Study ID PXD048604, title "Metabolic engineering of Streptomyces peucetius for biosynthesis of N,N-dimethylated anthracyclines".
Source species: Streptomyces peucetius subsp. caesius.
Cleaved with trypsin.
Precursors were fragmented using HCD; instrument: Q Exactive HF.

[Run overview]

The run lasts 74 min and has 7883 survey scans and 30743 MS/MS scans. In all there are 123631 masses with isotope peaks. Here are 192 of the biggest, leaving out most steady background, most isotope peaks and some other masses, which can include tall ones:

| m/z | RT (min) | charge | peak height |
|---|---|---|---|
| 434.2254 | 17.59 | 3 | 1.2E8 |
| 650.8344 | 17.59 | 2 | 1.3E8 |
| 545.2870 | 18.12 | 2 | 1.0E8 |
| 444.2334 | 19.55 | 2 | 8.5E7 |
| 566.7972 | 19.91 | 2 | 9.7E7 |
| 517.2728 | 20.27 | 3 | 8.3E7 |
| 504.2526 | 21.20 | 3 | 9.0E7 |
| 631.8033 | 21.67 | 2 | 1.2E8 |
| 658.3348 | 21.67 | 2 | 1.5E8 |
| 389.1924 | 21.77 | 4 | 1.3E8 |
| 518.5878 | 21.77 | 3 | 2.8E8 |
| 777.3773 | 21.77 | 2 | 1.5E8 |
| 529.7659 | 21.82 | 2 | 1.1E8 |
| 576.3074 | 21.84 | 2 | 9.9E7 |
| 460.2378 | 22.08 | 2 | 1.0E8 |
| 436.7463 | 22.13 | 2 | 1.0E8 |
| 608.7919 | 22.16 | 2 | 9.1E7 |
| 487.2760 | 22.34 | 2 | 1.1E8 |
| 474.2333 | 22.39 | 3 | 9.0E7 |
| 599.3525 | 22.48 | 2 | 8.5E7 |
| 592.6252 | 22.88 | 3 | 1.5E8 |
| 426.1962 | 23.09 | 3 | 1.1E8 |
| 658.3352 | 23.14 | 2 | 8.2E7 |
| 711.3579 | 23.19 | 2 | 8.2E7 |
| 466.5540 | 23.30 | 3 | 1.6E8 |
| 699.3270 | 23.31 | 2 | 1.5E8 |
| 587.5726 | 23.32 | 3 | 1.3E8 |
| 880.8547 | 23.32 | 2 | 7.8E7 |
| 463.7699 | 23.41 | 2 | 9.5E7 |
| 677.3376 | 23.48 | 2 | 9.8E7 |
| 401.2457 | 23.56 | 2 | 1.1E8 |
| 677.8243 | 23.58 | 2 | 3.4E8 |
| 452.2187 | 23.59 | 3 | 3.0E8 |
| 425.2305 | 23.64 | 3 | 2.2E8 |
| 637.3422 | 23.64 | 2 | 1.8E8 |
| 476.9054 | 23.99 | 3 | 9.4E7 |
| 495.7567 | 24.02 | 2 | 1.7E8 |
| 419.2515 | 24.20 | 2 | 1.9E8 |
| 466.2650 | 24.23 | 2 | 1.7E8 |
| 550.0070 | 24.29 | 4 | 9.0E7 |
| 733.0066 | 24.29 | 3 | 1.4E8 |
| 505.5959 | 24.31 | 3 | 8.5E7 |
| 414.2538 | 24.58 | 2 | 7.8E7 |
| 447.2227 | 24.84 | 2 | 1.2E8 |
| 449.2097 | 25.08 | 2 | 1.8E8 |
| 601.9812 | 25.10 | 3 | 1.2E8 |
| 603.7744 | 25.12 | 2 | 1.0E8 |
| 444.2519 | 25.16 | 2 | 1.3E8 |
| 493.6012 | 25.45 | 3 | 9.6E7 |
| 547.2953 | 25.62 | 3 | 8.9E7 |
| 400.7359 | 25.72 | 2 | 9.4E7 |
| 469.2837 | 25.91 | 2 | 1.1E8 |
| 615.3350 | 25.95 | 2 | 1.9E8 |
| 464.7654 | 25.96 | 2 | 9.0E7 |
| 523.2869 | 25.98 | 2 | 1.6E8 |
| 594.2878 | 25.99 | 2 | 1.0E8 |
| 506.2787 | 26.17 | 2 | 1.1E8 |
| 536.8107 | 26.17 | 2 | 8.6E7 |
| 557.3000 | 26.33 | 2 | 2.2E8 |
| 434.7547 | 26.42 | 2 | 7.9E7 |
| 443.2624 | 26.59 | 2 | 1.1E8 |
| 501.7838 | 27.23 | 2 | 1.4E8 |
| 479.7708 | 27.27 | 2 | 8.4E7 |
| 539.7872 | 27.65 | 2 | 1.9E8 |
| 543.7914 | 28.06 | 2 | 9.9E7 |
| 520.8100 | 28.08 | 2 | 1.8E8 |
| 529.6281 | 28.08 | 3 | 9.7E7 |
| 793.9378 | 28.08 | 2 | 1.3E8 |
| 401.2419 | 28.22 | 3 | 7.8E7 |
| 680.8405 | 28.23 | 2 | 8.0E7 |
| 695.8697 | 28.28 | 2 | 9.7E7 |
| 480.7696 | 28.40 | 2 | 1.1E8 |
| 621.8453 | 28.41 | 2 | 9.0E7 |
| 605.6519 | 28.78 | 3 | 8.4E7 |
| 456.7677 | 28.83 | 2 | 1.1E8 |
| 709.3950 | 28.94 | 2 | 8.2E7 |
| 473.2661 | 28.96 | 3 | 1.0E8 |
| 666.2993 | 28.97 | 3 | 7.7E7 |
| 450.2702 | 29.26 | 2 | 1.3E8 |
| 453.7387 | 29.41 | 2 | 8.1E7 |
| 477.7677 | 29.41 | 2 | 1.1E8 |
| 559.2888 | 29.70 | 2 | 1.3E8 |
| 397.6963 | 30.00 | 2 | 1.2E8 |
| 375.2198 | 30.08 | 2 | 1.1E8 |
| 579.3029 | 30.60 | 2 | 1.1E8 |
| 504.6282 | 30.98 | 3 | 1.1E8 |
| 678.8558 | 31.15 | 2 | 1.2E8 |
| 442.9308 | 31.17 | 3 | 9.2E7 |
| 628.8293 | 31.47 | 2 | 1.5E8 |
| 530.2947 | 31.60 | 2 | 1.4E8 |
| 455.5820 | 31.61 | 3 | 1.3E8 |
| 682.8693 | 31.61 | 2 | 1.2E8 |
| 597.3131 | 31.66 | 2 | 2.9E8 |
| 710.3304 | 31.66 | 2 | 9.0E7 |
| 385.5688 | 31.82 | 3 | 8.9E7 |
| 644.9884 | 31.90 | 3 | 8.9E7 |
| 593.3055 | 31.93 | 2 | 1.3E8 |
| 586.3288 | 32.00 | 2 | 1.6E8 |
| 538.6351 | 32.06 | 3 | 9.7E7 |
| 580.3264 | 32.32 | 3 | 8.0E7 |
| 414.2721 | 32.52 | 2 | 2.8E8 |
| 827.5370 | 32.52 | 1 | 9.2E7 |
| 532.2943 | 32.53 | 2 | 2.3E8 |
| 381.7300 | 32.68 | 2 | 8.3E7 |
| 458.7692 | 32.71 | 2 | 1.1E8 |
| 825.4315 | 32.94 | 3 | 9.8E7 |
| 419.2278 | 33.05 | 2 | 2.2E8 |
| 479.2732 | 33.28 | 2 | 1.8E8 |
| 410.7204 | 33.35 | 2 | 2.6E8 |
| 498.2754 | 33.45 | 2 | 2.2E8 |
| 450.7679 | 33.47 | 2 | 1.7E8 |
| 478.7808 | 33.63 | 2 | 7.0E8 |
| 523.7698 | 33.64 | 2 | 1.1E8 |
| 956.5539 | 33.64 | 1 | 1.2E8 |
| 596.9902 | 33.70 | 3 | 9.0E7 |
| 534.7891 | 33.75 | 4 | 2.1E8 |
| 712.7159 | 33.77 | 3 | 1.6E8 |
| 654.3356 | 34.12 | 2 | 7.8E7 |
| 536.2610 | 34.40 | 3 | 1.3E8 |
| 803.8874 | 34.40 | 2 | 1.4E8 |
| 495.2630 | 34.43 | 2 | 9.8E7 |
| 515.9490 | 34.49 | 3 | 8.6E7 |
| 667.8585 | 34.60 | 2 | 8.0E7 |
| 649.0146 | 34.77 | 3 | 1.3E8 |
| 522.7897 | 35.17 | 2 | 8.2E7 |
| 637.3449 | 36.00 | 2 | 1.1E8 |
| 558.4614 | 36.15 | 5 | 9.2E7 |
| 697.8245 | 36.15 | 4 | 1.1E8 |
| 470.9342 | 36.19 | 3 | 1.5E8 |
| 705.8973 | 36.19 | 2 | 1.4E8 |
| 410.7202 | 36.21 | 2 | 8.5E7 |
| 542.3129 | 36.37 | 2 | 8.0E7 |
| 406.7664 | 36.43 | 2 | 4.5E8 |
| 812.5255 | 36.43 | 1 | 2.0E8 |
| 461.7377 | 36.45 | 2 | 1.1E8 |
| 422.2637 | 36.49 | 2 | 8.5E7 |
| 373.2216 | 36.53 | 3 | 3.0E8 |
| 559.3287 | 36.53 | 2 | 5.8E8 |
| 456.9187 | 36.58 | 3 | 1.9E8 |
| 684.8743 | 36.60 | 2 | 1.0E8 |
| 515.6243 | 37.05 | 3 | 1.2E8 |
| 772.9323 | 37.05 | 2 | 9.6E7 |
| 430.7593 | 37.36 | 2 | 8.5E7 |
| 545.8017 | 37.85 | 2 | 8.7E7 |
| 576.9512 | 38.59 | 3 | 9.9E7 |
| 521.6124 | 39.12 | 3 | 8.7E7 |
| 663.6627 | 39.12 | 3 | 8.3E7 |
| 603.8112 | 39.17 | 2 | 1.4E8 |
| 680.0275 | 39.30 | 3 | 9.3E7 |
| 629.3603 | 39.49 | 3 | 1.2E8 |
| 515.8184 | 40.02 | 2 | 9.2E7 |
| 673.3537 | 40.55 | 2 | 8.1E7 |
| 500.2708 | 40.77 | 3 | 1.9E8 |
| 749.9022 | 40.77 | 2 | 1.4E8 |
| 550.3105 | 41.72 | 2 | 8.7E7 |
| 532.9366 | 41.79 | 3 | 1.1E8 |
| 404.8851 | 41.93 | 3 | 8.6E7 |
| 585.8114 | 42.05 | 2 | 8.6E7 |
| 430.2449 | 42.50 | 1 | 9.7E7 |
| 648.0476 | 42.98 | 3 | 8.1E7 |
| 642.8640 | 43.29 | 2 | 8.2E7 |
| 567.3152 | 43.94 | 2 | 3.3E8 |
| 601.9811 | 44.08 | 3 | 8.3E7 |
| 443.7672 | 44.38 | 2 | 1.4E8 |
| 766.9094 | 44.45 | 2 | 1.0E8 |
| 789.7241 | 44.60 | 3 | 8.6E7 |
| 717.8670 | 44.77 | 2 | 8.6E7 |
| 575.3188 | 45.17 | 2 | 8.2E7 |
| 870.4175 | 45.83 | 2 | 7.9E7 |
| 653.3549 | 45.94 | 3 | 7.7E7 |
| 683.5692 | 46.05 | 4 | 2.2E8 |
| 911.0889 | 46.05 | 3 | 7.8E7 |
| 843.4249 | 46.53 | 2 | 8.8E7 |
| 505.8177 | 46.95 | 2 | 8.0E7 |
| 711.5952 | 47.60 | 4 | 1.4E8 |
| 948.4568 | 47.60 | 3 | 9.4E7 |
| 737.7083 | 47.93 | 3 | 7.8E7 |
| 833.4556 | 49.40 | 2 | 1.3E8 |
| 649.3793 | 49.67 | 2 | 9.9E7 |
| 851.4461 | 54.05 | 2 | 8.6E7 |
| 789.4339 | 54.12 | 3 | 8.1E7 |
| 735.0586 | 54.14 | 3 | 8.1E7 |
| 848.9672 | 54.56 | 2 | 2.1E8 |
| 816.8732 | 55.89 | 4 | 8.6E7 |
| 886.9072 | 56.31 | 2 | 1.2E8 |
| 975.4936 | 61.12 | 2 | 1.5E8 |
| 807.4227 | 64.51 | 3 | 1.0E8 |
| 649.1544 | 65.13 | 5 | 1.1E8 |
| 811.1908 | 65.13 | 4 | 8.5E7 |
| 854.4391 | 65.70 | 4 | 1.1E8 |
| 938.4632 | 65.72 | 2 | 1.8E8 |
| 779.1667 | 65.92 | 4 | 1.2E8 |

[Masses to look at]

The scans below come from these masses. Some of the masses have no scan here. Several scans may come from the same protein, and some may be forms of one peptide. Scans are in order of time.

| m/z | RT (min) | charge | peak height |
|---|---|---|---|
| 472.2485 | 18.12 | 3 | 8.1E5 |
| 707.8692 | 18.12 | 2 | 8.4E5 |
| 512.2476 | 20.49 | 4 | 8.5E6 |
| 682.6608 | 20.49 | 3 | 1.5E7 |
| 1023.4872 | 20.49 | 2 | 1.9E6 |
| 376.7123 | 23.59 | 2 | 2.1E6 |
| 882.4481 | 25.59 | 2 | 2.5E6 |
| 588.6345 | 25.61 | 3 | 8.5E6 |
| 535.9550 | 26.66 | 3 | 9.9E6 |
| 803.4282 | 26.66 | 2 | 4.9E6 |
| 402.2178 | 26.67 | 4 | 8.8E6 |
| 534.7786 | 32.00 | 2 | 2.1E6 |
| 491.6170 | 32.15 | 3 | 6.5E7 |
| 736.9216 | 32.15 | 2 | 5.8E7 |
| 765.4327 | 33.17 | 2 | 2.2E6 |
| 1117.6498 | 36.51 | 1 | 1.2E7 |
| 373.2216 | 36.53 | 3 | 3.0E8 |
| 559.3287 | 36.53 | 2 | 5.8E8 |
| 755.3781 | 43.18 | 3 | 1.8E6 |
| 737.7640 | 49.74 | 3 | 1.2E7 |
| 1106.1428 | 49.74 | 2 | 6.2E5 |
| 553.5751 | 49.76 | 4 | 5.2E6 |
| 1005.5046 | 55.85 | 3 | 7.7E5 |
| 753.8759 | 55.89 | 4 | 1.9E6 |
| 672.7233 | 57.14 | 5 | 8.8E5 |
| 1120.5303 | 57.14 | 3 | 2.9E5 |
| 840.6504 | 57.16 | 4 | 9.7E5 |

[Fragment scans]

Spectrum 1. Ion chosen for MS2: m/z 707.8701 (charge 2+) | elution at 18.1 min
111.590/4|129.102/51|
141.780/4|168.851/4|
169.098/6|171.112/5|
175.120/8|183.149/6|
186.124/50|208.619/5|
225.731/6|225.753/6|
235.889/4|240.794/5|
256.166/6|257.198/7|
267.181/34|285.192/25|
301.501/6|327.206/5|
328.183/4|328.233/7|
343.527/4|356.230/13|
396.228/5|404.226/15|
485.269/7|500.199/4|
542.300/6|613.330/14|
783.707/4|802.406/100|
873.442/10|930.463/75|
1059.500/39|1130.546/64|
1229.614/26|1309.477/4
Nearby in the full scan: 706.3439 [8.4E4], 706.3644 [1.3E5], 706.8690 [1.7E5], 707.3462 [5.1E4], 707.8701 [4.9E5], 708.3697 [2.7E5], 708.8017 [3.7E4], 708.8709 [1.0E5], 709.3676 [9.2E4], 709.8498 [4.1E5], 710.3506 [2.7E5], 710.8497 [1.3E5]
What each peak is: {"y1": 175.12, "y4": 404.23, "y8": 802.41, "y9": 873.44, "y10": 930.46, "y11": 1059.50, "y12": 1130.55, "y13": 1229.61, "b2": 186.12, "b3": 285.19, "b4": 356.23, "b5": 485.27, "b7": 613.33, "b2-NH3": 169.10, "b3-H2O": 267.18, "a3": 257.20, "a4": 328.23, "int. VA": 171.11}
Shortlist:
1. GKVAEGAPTAEGTAR (confidence 0.99)

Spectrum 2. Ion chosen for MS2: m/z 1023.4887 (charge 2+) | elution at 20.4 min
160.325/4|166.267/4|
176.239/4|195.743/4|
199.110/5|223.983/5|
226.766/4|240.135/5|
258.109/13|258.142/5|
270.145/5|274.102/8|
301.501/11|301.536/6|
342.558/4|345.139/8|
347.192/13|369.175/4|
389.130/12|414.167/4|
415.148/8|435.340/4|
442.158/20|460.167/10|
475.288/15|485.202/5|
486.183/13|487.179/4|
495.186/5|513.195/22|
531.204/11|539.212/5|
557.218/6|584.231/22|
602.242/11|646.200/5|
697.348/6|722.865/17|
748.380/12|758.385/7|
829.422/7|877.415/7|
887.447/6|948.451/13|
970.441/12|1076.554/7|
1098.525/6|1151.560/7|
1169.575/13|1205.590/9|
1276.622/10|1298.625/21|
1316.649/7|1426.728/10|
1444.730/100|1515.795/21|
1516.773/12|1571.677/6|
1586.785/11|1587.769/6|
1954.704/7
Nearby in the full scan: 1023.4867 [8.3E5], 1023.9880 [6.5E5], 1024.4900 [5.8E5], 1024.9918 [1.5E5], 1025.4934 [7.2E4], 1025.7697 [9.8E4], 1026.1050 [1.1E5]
What each peak is: {"y3": 347.19, "y4": 475.29, "y7": 748.38, "y8": 877.42, "y9": 948.45, "y10": 1076.55, "y11": 1205.59, "y12": 1276.62, "y14": 1444.73, "y14²⁺": 722.87, "y15²⁺": 758.39, "y16": 1586.79, "y17²⁺": 829.42, "b3": 274.10, "b4": 389.13, "b5": 460.17, "b6": 531.20, "b7": 602.24, "b17": 1571.68, "y2-H2O": 258.14, "y14-H2O": 1426.73, "b5-H2O": 442.16, "b6-H2O": 513.20, "b7-H2O": 584.23, "int. AAP": 240.14, "int. DAA": 258.11, "int. PAAE": 369.18}
Shortlist:
1. TGDDAAAPAAEKAESADKAEK (confidence 0.99)

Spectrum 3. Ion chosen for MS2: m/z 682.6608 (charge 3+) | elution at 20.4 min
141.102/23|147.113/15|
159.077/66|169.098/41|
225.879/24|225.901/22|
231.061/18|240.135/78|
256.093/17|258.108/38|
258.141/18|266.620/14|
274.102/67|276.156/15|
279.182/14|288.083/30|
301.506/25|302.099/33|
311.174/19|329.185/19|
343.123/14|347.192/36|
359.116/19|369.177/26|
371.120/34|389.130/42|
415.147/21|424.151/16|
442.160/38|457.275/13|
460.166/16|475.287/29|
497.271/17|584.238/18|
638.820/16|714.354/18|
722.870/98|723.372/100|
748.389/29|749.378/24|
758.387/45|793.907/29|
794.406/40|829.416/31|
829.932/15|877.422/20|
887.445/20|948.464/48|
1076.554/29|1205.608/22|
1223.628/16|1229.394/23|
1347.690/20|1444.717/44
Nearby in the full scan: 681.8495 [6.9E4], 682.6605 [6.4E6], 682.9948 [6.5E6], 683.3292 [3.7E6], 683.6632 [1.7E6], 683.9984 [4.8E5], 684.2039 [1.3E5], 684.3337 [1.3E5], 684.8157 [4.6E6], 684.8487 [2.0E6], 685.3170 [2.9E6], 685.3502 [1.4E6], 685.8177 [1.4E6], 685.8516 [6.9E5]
Same neutral mass as scan 2, at another charge and at about the same time. The peaks in common include that scan's y8, y9, y10, y11, y14, y14²⁺, y15²⁺ and y17²⁺.
What each peak is: {"y1": 147.11, "y2": 276.16, "y3": 347.19, "y4": 475.29, "y7": 748.39, "y8": 877.42, "y9": 948.46, "y10": 1076.55, "y11": 1205.61, "y12²⁺": 638.82, "y13": 1347.69, "y14": 1444.72, "y14²⁺": 722.87, "y15²⁺": 758.39, "y16²⁺": 793.91, "y17²⁺": 829.42, "b2": 159.08, "b3": 274.10, "b4": 389.13, "b5": 460.17, "y2-H2O": 258.14, "y3-H2O": 329.19, "y4-H2O": 457.28, "y14-NH3²⁺": 714.35, "y15-H2O²⁺": 749.38, "b3-H2O": 256.09, "b4-H2O": 371.12, "b5-H2O": 442.16, "b7-H2O": 584.24, "int. AP-CO": 141.10, "int. AP": 169.10, "int. DD": 231.06, "int. AAP": 240.14, "int. DAA": 258.11, "int. GDD": 288.08, "int. DDA": 302.10, "int. AAAP": 311.17, "int. PAAE": 369.18, "int. PAAEK": 497.27, "y14²⁺+i": 723.37, "y16²⁺+i": 794.41}
Shortlist:
1. TGDDAAAPAAEKAESADKAEK (confidence 0.99)

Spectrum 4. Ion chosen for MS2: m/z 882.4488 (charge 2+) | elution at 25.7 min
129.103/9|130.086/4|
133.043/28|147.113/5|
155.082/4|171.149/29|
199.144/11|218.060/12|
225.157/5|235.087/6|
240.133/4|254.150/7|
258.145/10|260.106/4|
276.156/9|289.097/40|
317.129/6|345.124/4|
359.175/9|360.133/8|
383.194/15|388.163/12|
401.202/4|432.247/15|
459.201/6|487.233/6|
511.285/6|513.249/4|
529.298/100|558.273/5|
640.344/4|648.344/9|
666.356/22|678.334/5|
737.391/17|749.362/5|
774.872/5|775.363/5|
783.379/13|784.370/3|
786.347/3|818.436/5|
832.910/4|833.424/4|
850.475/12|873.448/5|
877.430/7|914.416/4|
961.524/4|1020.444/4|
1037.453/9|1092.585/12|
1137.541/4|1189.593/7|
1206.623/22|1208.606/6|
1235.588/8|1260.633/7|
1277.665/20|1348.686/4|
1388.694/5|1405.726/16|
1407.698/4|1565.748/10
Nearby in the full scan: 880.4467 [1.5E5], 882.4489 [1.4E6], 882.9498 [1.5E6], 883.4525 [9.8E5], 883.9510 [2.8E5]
What each peak is: {"y1": 147.11, "y2": 276.16, "y4": 432.25, "y5": 529.30, "y6": 666.36, "y7": 737.39, "y8": 850.48, "y10": 1092.59, "y11": 1206.62, "y12": 1277.67, "y13": 1348.69, "y14": 1405.73, "y15": 1565.75, "y15²⁺": 783.38, "y16²⁺": 832.91, "b2": 199.14, "b3": 359.18, "b5": 487.23, "b6": 558.27, "b8": 786.35, "b9": 914.42, "b12": 1235.59, "y1-H2O": 129.10, "y1-NH3": 130.09, "y2-H2O": 258.15, "y5-H2O": 511.29, "y6-H2O": 648.34, "y9-NH3": 961.52, "y11-NH3": 1189.59, "y12-NH3": 1260.63, "y14-NH3": 1388.69, "y15-NH3²⁺": 774.87, "a2": 171.15, "prec-H2O²⁺": 873.45, "int. PG": 155.08, "int. C[Carbamidomethyl]G": 218.06, "int. PGV": 254.15, "int. VC[Carbamidomethyl]": 260.11, "int. C[Carbamidomethyl]GA": 289.10, "int. VC[Carbamidomethyl]G": 317.13, "int. C[Carbamidomethyl]GAA": 360.13, "int. PGVE": 383.19, "int. VC[Carbamidomethyl]GA": 388.16, "imm. C(cam)": 133.04}
Shortlist:
1. VVC[Carbamidomethyl]GAANNQLAHPGVEK (confidence 0.99)

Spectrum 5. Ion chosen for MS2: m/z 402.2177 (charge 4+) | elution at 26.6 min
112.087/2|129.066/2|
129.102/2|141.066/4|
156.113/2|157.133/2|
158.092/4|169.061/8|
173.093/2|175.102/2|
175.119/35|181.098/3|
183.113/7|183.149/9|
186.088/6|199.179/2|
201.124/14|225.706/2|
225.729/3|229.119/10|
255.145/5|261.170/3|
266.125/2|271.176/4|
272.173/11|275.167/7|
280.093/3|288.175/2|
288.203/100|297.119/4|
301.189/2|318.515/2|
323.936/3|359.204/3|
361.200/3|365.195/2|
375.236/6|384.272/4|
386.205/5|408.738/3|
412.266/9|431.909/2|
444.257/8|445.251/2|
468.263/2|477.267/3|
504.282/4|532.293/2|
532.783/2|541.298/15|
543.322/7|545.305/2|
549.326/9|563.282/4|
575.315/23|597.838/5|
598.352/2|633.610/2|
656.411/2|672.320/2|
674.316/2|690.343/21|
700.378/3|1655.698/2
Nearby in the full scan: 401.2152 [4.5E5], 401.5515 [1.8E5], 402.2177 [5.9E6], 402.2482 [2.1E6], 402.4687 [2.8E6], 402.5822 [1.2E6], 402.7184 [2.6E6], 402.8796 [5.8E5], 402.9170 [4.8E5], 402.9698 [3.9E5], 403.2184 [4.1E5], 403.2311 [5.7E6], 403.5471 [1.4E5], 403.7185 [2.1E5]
What each peak is: {"y1": 175.12, "y6²⁺": 359.20, "y7²⁺": 408.74, "y8²⁺": 477.27, "y8³⁺": 318.52, "y10²⁺": 541.30, "y10³⁺": 361.20, "y11²⁺": 597.84, "y1-NH3": 158.09, "y6-NH3": 700.38, "y8-H2O²⁺": 468.26, "y10-H2O²⁺": 532.29, "y10-NH3²⁺": 532.78, "b2-H2O": 169.06, "b3-H2O": 297.12, "int. GAH": 266.13, "int. GAHV": 365.20, "imm. R-NH3": 112.09}
Shortlist:
1. EGQPIGAHVTLRGDR (confidence 0.90)
Protein: Large ribosomal subunit protein uL5 (rplE, A0ABY6IA52)

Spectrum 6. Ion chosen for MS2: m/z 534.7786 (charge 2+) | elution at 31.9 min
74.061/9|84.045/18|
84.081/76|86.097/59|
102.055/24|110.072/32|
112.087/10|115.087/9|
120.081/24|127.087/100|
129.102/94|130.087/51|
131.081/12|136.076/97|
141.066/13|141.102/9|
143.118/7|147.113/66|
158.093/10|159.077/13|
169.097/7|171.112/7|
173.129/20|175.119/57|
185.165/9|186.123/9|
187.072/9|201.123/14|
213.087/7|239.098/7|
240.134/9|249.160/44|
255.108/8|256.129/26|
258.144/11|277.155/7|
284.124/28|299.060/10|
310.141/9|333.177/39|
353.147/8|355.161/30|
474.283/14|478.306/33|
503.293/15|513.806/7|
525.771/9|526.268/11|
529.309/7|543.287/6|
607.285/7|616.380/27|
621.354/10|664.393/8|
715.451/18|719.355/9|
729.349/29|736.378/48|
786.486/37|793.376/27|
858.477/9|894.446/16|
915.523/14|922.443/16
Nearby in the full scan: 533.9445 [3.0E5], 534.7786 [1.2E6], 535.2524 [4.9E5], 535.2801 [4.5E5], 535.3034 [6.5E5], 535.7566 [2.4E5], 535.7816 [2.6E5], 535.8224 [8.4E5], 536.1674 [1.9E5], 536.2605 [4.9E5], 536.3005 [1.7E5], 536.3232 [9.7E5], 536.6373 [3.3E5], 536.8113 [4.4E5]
What each peak is: {"y1": 147.11, "y3": 333.18, "b4": 474.28, "b5": 621.35, "b6": 736.38, "b8": 922.44, "y1-H2O": 129.10, "y1-NH3": 130.09, "y2-H2O": 258.14, "b6-NH3": 719.36, "a8": 894.45, "prec-H2O²⁺": 525.77, "prec-NH3²⁺": 526.27, "imm. E-H2O": 84.05, "imm. K-NH3": 84.08, "imm. E": 102.06, "imm. R-NH3": 112.09, "imm. F": 120.08}
Shortlist:
1. RVFAFDGEK (confidence 0.98)

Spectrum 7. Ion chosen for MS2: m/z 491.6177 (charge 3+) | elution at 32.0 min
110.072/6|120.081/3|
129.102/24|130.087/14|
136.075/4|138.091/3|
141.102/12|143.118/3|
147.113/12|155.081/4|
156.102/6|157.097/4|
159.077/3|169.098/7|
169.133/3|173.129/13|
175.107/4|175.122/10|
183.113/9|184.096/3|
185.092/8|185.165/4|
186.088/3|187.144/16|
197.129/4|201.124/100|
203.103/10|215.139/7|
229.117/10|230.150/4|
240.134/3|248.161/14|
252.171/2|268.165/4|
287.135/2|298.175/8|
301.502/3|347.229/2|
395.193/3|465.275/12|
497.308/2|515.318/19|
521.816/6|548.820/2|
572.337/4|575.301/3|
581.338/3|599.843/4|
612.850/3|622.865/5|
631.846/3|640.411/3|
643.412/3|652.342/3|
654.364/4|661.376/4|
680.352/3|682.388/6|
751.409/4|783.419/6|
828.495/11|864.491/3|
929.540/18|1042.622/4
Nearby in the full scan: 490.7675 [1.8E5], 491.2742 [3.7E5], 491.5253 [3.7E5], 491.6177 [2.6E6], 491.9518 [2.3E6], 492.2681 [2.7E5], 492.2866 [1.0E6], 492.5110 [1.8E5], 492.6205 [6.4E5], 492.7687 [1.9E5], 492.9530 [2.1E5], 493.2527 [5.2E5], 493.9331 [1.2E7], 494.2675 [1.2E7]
What each peak is: {"y1": 147.11, "y2": 248.16, "y3": 347.23, "y5": 515.32, "y6": 643.41, "y8": 828.50, "y9": 929.54, "y9²⁺": 465.28, "y10": 1042.62, "y10²⁺": 521.82, "y11²⁺": 572.34, "y12²⁺": 622.87, "b2": 229.12, "y1-H2O": 129.10, "y1-NH3": 130.09, "y2-H2O": 230.15, "y5-H2O": 497.31, "a2": 201.12, "int. PA-CO": 141.10, "int. TG": 159.08, "int. PA": 169.10, "int. TT-CO": 175.11, "int. TT-H2O": 185.09, "int. GQ": 186.09, "int. LT-CO": 187.14, "int. LT-H2O": 197.13, "int. TT": 203.10, "int. LT": 215.14, "int. PAV": 268.17, "int. TGQ": 287.14}
Shortlist:
1. DLTTITGQKPAVTK (confidence 0.99)
Protein: Large ribosomal subunit protein uL5 (rplE, A0ABY6IA52)

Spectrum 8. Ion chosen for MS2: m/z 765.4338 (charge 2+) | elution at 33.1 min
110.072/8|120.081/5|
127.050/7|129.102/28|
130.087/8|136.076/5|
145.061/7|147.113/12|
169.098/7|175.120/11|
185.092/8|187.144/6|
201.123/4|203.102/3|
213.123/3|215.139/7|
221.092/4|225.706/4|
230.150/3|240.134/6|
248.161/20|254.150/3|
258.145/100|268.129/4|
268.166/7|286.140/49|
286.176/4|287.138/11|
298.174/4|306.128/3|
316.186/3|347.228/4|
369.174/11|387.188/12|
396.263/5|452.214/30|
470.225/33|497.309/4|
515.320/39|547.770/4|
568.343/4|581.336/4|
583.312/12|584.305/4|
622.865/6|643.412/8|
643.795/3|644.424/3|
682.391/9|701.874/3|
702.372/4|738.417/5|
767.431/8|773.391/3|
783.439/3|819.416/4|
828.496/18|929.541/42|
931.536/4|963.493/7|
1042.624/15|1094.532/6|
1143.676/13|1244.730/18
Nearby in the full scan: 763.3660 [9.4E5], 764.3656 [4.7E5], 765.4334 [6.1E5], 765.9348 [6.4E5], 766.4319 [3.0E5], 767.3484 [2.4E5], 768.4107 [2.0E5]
Compared with scan 7, this peptide measures about 57.02 Da heavier. Recurring here: scan 7's y2, y3, y5, y6, y8, y9, y10 and y12²⁺. Moved by the same mass: that scan's b2 to 286.14.
What each peak is: {"y1": 147.11, "y2": 248.16, "y3": 347.23, "y5": 515.32, "y6": 643.41, "y8": 828.50, "y9": 929.54, "y10": 1042.62, "y11": 1143.68, "y12": 1244.73, "y12²⁺": 622.87, "b2": 286.14, "b3": 387.19, "b6": 702.37, "y1-H2O": 129.10, "y1-NH3": 130.09, "y2-H2O": 230.15, "y5-H2O": 497.31, "b2-H2O": 268.13, "b3-H2O": 369.17, "b4-H2O": 470.23, "b5-H2O": 583.31, "a1": 145.06, "a2": 258.15, "int. PA": 169.10, "int. TT-H2O": 185.09, "int. LT-CO": 187.14, "int. VT": 201.12, "int. TT": 203.10, "int. LT": 215.14, "int. PAV": 268.17, "int. LTT-H2O": 298.17, "int. LTT": 316.19, "int. KPAV": 396.26}
Shortlist:
1. [Carbamidomethyl]-DLTTITGQKPAVTK (confidence 0.60)
2. D[Carbamidomethyl]LTTITGQKPAVTK (confidence 0.10)
3. another sequence or form (confidence 0.30)
Protein: Large ribosomal subunit protein uL5 (rplE, A0ABY6IA52), if the peptide is right

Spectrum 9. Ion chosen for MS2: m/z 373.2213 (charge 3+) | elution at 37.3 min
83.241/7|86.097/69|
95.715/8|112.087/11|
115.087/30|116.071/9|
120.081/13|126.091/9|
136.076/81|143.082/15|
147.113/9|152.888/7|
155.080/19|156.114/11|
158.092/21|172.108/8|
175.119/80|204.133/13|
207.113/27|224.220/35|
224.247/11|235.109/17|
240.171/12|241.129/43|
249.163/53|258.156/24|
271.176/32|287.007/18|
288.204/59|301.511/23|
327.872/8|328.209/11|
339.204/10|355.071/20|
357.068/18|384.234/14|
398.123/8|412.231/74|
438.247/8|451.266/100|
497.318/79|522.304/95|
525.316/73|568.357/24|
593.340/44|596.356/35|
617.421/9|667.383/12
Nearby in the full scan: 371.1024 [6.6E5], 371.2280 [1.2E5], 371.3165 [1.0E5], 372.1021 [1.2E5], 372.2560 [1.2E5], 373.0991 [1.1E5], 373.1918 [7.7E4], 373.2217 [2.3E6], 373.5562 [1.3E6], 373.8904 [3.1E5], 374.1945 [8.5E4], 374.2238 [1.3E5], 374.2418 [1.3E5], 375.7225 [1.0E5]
What each peak is: {"y1": 175.12, "y2": 288.20, "y3": 451.27, "y4": 522.30, "y5": 593.34, "b2": 258.16, "b4": 412.23, "b5": 525.32, "b6": 596.36, "b7": 667.38, "y1-NH3": 158.09, "y2-NH3": 271.18, "b2-NH3": 241.13, "a4": 384.23, "a5": 497.32, "a6": 568.36, "int. AA-CO": 115.09, "int. AA": 143.08, "int. PG": 155.08, "int. AY-CO": 207.11, "int. AY": 235.11, "int. PGLA": 339.20, "imm. L/I": 86.10, "imm. R-NH3": 112.09, "imm. Y": 136.08}
Shortlist:
1. TRPGLAAYLR (confidence 0.99)

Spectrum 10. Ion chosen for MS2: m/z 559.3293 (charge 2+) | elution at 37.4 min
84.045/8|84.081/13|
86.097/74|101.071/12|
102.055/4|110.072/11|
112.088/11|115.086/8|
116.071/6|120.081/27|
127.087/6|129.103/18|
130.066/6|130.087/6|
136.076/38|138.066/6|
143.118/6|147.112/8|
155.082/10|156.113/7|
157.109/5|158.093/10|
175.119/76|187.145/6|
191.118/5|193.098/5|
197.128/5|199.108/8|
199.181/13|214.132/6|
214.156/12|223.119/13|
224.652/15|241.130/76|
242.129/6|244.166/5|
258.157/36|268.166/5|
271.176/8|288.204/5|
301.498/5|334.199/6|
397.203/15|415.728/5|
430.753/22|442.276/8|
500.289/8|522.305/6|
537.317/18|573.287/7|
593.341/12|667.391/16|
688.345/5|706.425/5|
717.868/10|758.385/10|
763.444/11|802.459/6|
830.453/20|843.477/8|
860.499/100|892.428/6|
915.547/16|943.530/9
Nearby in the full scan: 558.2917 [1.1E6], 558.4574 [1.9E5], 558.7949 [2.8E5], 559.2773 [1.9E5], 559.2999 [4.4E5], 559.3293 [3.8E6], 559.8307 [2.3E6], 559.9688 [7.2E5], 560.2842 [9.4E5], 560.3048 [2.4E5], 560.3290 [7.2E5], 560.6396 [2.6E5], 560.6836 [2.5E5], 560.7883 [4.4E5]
The same neutral mass as scan 9, at another charge and at about the same time. Recurring here: that scan's b2, b7, y1, y2, y4 and y5.
What each peak is: {"y1": 175.12, "y2": 288.20, "y4": 522.31, "y5": 593.34, "y6": 706.43, "y7": 763.44, "y8": 860.50, "y8²⁺": 430.75, "b2": 258.16, "b7": 667.39, "b7²⁺": 334.20, "b8": 830.45, "b8²⁺": 415.73, "b9": 943.53, "y1-H2O": 157.11, "y1-NH3": 158.09, "y2-NH3": 271.18, "y8-NH3": 843.48, "y9-NH3²⁺": 500.29, "b2-NH3": 241.13, "a8": 802.46, "a9": 915.55, "int. PG-CO": 127.09, "int. PG": 155.08, "int. PGL": 268.17, "imm. L/I": 86.10, "imm. R-NH3": 112.09, "imm. Y": 136.08}
Shortlist:
1. TRPGLAAYLR (confidence 0.99)

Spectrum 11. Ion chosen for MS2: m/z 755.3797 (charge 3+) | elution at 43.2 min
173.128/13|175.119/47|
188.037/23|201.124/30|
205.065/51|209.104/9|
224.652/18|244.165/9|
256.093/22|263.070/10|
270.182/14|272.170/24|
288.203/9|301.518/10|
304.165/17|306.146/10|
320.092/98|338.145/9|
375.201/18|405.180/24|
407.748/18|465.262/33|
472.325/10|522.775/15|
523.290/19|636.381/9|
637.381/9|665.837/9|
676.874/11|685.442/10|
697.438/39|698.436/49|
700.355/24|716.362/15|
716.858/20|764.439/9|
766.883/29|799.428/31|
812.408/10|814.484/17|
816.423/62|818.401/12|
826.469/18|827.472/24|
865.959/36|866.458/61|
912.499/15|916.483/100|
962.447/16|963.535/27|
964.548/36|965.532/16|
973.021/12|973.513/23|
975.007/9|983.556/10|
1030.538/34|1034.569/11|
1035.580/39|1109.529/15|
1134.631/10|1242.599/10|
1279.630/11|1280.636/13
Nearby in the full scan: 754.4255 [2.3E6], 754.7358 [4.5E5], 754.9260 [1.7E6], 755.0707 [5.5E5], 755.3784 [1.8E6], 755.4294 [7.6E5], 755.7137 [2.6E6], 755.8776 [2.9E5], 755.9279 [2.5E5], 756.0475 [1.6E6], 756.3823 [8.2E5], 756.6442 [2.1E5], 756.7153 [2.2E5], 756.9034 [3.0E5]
What each peak is: {"y1": 175.12, "y2": 288.20, "y4": 472.33, "y6": 685.44, "y7": 814.48, "y7²⁺": 407.75, "y8²⁺": 465.26, "y9²⁺": 522.78, "y12²⁺": 665.84, "y13²⁺": 716.36, "y14²⁺": 766.88, "y15²⁺": 816.42, "y16²⁺": 865.96, "y17²⁺": 916.48, "y18²⁺": 973.02, "y19²⁺": 1030.54, "b2": 205.07, "b3": 320.09, "y8-NH3": 912.50, "y11-NH3": 1242.60, "b3-CH4SO": 256.09, "int. TV-CO": 173.13, "int. TV": 201.12, "int. M[Oxidation]D": 263.07, "y13²⁺+i": 716.86, "y16²⁺+i": 866.46}
Shortlist:
1. GM[Oxidation]DITVVTTATNDDEGRALLR (confidence 0.99)
Protein: Large ribosomal subunit protein uL5 (rplE, A0ABY6IA52)
Another precursor seems to contribute: ERIDSVVLANGDEVQIGKYR/3 at m/z 754.40, with y5 636.38, y6 764.44, b7 799.43, b9 983.56

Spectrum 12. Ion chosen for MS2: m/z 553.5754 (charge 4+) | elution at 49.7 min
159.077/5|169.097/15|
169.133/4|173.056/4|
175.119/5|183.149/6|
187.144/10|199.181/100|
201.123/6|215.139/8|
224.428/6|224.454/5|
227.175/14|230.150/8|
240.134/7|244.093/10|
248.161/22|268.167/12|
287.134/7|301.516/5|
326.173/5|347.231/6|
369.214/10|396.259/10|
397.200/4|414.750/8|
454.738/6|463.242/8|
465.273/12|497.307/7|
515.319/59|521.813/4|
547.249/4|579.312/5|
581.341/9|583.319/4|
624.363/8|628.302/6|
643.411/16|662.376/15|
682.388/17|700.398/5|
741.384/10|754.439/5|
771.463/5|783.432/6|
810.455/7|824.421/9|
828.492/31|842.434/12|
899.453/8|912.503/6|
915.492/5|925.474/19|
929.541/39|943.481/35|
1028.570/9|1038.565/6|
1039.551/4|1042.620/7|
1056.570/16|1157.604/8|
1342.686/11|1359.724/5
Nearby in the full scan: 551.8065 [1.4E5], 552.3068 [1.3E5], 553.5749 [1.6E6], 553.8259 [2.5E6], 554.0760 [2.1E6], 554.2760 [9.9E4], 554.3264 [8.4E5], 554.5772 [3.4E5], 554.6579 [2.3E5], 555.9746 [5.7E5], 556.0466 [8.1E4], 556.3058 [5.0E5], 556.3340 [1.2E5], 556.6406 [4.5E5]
Compared with scan 7, the neutral mass is about 738.44 Da heavier. The peaks in common include that scan's y3, y5, y6, y8, y9, y9²⁺, y10 and y10²⁺.
What each peak is: {"y2": 248.16, "y3": 347.23, "y5": 515.32, "y6": 643.41, "y6³⁺": 215.14, "y7": 771.46, "y8": 828.49, "y8²⁺": 414.75, "y9": 929.54, "y9²⁺": 465.27, "y10": 1042.62, "y10²⁺": 521.81, "y16³⁺": 581.34, "y19³⁺": 662.38, "b2": 227.18, "y2-H2O": 230.15, "y4-NH3²⁺": 201.12, "y5-H2O": 497.31, "y7-NH3": 754.44, "y9-NH3": 912.50, "a2": 199.18, "int. TG": 159.08, "int. PA": 169.10, "int. DG": 173.06, "int. DGA": 244.09, "int. PAV": 268.17, "int. TGQ": 287.13, "int. PAVT": 369.21, "int. KPAV": 396.26}
Shortlist:
1. LIDGAIRDLTTITGQKPAVTK (confidence 0.99)
Protein: Large ribosomal subunit protein uL5 (rplE, A0ABY6IA52)

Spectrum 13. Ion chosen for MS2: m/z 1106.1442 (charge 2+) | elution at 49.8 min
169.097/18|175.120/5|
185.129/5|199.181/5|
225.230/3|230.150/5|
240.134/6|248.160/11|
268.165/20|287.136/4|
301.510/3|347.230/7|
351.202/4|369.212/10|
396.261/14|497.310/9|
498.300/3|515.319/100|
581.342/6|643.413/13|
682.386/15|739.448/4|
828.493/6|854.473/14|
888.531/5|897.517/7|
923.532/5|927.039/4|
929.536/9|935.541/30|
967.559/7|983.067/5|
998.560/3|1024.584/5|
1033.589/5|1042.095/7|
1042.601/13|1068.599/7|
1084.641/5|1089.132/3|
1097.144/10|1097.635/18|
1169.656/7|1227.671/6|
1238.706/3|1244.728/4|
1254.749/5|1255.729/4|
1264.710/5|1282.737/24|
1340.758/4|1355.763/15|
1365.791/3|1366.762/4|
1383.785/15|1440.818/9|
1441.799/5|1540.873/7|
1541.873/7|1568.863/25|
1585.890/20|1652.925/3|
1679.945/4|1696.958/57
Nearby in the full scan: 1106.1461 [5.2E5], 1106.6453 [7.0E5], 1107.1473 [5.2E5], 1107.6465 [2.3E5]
Same neutral mass as scan 12, at another charge and at about the same time. The peaks in common include that scan's y2, y3, y5, y6, y8 and y9.
What each peak is: {"y2": 248.16, "y3": 347.23, "y5": 515.32, "y6": 643.41, "y8": 828.49, "y9": 929.54, "y12": 1244.73, "y18²⁺": 935.54, "b7": 739.45, "b8": 854.47, "b9": 967.56, "b10": 1068.60, "b11": 1169.66, "b12": 1282.74, "b13": 1383.79, "b14": 1440.82, "b15": 1568.86, "b16": 1696.96, "b17²⁺": 897.52, "y2-H2O": 230.15, "y5-H2O": 497.31, "y18-NH3²⁺": 927.04, "b13-H2O": 1365.79, "b13-NH3": 1366.76, "b16-NH3": 1679.95, "b20-NH3²⁺": 1024.58, "a2": 199.18, "a12": 1254.75, "a15": 1540.87, "prec-H2O²⁺": 1097.14, "prec-NH3²⁺": 1097.64, "int. PA": 169.10, "int. AI": 185.13, "int. PAV": 268.17, "int. TGQ": 287.14, "int. PAVT": 369.21, "int. KPAV": 396.26, "int. IRDL": 498.30, "a15+i": 1541.87}
Shortlist:
1. LIDGAIRDLTTITGQKPAVTK (confidence 0.99)
Protein: Large ribosomal subunit protein uL5 (rplE, A0ABY6IA52)

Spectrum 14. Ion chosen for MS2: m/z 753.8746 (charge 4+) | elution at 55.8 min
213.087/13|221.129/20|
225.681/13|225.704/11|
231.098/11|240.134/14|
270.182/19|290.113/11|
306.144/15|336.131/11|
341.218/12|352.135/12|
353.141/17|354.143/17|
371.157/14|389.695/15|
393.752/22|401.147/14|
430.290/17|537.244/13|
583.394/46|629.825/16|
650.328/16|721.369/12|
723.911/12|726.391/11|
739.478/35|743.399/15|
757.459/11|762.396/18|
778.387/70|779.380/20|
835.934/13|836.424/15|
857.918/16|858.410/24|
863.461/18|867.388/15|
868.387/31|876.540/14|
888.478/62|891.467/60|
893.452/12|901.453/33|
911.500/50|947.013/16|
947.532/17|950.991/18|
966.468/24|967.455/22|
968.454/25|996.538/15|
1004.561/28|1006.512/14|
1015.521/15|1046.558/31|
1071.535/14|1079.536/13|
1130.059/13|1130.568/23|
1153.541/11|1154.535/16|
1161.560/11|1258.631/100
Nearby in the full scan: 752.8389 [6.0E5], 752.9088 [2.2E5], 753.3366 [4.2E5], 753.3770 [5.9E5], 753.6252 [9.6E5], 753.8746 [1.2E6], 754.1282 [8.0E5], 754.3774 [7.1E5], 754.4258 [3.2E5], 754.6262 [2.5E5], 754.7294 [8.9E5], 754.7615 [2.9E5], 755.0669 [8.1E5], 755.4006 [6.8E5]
What each peak is: {"y3": 430.29, "y6²⁺": 393.75, "y12²⁺": 762.40, "y13²⁺": 835.93, "y14²⁺": 901.45, "y15²⁺": 950.99, "y17²⁺": 1079.54, "y18²⁺": 1130.06, "y16-NH3²⁺": 1006.51, "y18²⁺+i": 1130.57}
Shortlist:
1. GNYTFGLTEQVMFHEIDQDKIDRVR at M+1 (confidence 0.85)
2. another sequence or form (confidence 0.15)
Protein: Large ribosomal subunit protein uL5 (rplE, A0ABY6IA52)

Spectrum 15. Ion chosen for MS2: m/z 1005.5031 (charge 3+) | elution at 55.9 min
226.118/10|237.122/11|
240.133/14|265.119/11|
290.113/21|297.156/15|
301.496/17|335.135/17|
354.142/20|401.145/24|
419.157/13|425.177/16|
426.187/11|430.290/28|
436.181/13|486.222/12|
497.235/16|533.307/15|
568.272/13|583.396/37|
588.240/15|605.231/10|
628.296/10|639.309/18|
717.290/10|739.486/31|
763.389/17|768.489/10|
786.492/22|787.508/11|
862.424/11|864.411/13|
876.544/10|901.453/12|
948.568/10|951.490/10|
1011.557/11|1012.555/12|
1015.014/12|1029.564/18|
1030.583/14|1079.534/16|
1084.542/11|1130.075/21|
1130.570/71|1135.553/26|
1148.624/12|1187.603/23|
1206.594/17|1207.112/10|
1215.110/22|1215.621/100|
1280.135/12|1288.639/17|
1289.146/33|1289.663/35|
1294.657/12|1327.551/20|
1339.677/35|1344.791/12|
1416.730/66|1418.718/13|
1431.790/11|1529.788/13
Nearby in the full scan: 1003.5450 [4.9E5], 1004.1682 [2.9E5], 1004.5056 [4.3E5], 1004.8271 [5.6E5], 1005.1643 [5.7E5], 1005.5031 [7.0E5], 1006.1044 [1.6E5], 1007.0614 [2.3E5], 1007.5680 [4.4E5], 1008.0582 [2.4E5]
What each peak is: {"y3": 430.29, "y6": 786.49, "y8": 1029.56, "y14²⁺": 901.45, "y16²⁺": 1015.01, "y17²⁺": 1079.53, "y18²⁺": 1130.08, "y20²⁺": 1215.11, "y21²⁺": 1288.64, "b3": 335.14, "b4": 436.18, "y6-H2O": 768.49, "y8-H2O": 1011.56, "y8-NH3": 1012.56, "y20-NH3²⁺": 1206.59, "y21-NH3²⁺": 1280.14, "b4-NH3": 419.16, "y18²⁺+i": 1130.57, "y20²⁺+i": 1215.62, "y21²⁺+i": 1289.15}
Shortlist:
1. GNYTFGLTEQVMFHEIDQDKIDRVR at M+3 (confidence 0.90)
Protein: Large ribosomal subunit protein uL5 (rplE, A0ABY6IA52)

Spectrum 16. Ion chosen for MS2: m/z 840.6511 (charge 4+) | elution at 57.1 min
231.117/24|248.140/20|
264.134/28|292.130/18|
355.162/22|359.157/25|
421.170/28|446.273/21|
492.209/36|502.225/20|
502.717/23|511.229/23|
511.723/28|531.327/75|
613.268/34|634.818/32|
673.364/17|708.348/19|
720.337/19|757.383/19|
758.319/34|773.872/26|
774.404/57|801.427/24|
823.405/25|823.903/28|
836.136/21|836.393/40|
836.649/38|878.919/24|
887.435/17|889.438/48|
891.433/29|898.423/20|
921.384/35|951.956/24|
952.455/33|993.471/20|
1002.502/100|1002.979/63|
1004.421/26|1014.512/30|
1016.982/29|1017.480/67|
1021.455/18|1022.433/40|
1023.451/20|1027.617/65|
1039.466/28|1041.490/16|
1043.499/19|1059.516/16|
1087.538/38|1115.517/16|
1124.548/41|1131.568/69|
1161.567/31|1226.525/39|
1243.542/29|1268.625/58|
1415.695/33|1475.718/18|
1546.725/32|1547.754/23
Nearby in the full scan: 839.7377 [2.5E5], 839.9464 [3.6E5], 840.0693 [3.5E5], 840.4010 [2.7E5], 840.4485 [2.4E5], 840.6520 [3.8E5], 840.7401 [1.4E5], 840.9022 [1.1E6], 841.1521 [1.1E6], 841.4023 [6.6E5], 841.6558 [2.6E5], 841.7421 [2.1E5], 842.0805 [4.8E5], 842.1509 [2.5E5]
What each peak is: {"y4": 531.33, "y6": 774.40, "y7": 889.44, "y9": 1131.57, "y10": 1268.63, "y10²⁺": 634.82, "y11": 1415.70, "y11²⁺": 708.35, "y12": 1546.73, "y12²⁺": 773.87, "y13²⁺": 823.41, "y14²⁺": 887.44, "y15²⁺": 951.96, "y18²⁺": 1087.54, "b9": 1039.47, "b11": 1243.54, "y6-NH3": 757.38, "y14-NH3²⁺": 878.92, "y16-H2O²⁺": 993.47, "b7-NH3": 758.32, "b8-NH3": 921.38, "b9-H2O": 1021.46, "b9-NH3": 1022.43, "b9-H2O²⁺": 511.23, "b9-NH3²⁺": 511.72, "b11-NH3": 1226.53, "b11-H2O²⁺": 613.27, "b13-H2O²⁺": 720.34, "b16-H2O²⁺": 898.42, "a2": 248.14, "prec-NH3⁴⁺": 836.39, "int. VM": 231.12, "int. TEQ": 359.16, "y13²⁺+i": 823.90, "prec-NH3⁴⁺+i": 836.65, "y15²⁺+i": 952.46}
Shortlist:
1. QFDGRGNYTFGLTEQVMFHEIDQDKIDR (confidence 0.99)
Protein: Large ribosomal subunit protein uL5 (rplE, A0ABY6IA52)

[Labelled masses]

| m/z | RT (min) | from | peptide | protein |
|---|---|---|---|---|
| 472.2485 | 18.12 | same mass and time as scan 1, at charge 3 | GKVAEGAPTAEGTAR | - |
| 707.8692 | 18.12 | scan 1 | GKVAEGAPTAEGTAR | - |
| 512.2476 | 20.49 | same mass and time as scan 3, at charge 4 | TGDDAAAPAAEKAESADKAEK | - |
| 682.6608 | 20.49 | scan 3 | TGDDAAAPAAEKAESADKAEK | - |
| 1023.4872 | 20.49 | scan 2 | TGDDAAAPAAEKAESADKAEK | - |
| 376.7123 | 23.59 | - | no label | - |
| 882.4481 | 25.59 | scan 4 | VVC[Carbamidomethyl]GAANNQLAHPGVEK | - |
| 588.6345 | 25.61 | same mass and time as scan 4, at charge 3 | VVC[Carbamidomethyl]GAANNQLAHPGVEK | - |
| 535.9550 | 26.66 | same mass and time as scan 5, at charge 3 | EGQPIGAHVTLRGDR | rplE |
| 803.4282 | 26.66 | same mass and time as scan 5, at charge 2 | EGQPIGAHVTLRGDR | rplE |
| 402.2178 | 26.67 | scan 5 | EGQPIGAHVTLRGDR | rplE |
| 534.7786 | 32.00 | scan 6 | RVFAFDGEK | - |
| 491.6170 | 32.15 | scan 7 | DLTTITGQKPAVTK | rplE |
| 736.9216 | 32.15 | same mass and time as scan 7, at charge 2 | DLTTITGQKPAVTK | rplE |
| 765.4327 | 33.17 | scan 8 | [Carbamidomethyl]-DLTTITGQKPAVTK (uncertain) | rplE, if the peptide is right |
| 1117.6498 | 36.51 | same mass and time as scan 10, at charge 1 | TRPGLAAYLR | - |
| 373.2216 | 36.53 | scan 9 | TRPGLAAYLR | - |
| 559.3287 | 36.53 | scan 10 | TRPGLAAYLR | - |
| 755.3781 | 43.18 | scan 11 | GM[Oxidation]DITVVTTATNDDEGRALLR | rplE |
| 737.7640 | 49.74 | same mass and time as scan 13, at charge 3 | LIDGAIRDLTTITGQKPAVTK | rplE |
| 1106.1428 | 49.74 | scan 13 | LIDGAIRDLTTITGQKPAVTK | rplE |
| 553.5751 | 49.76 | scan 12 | LIDGAIRDLTTITGQKPAVTK | rplE |
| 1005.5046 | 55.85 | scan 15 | GNYTFGLTEQVMFHEIDQDKIDRVR at M+3 | rplE |
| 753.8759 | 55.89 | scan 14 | GNYTFGLTEQVMFHEIDQDKIDRVR at M+1 | rplE |
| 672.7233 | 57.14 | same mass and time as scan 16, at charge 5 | QFDGRGNYTFGLTEQVMFHEIDQDKIDR | rplE |
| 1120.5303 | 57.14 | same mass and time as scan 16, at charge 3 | QFDGRGNYTFGLTEQVMFHEIDQDKIDR | rplE |
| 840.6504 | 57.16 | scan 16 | QFDGRGNYTFGLTEQVMFHEIDQDKIDR | rplE |

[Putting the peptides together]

- Scans 5, 7, 11, 12, 13, 14, 15 and 16: 6 peptides of Large ribosomal subunit protein uL5 (rplE, A0ABY6IA52). These scans cover residues 54-74, 86-100 and 126-176 of its 185 residues. Scan 8 may belong here too.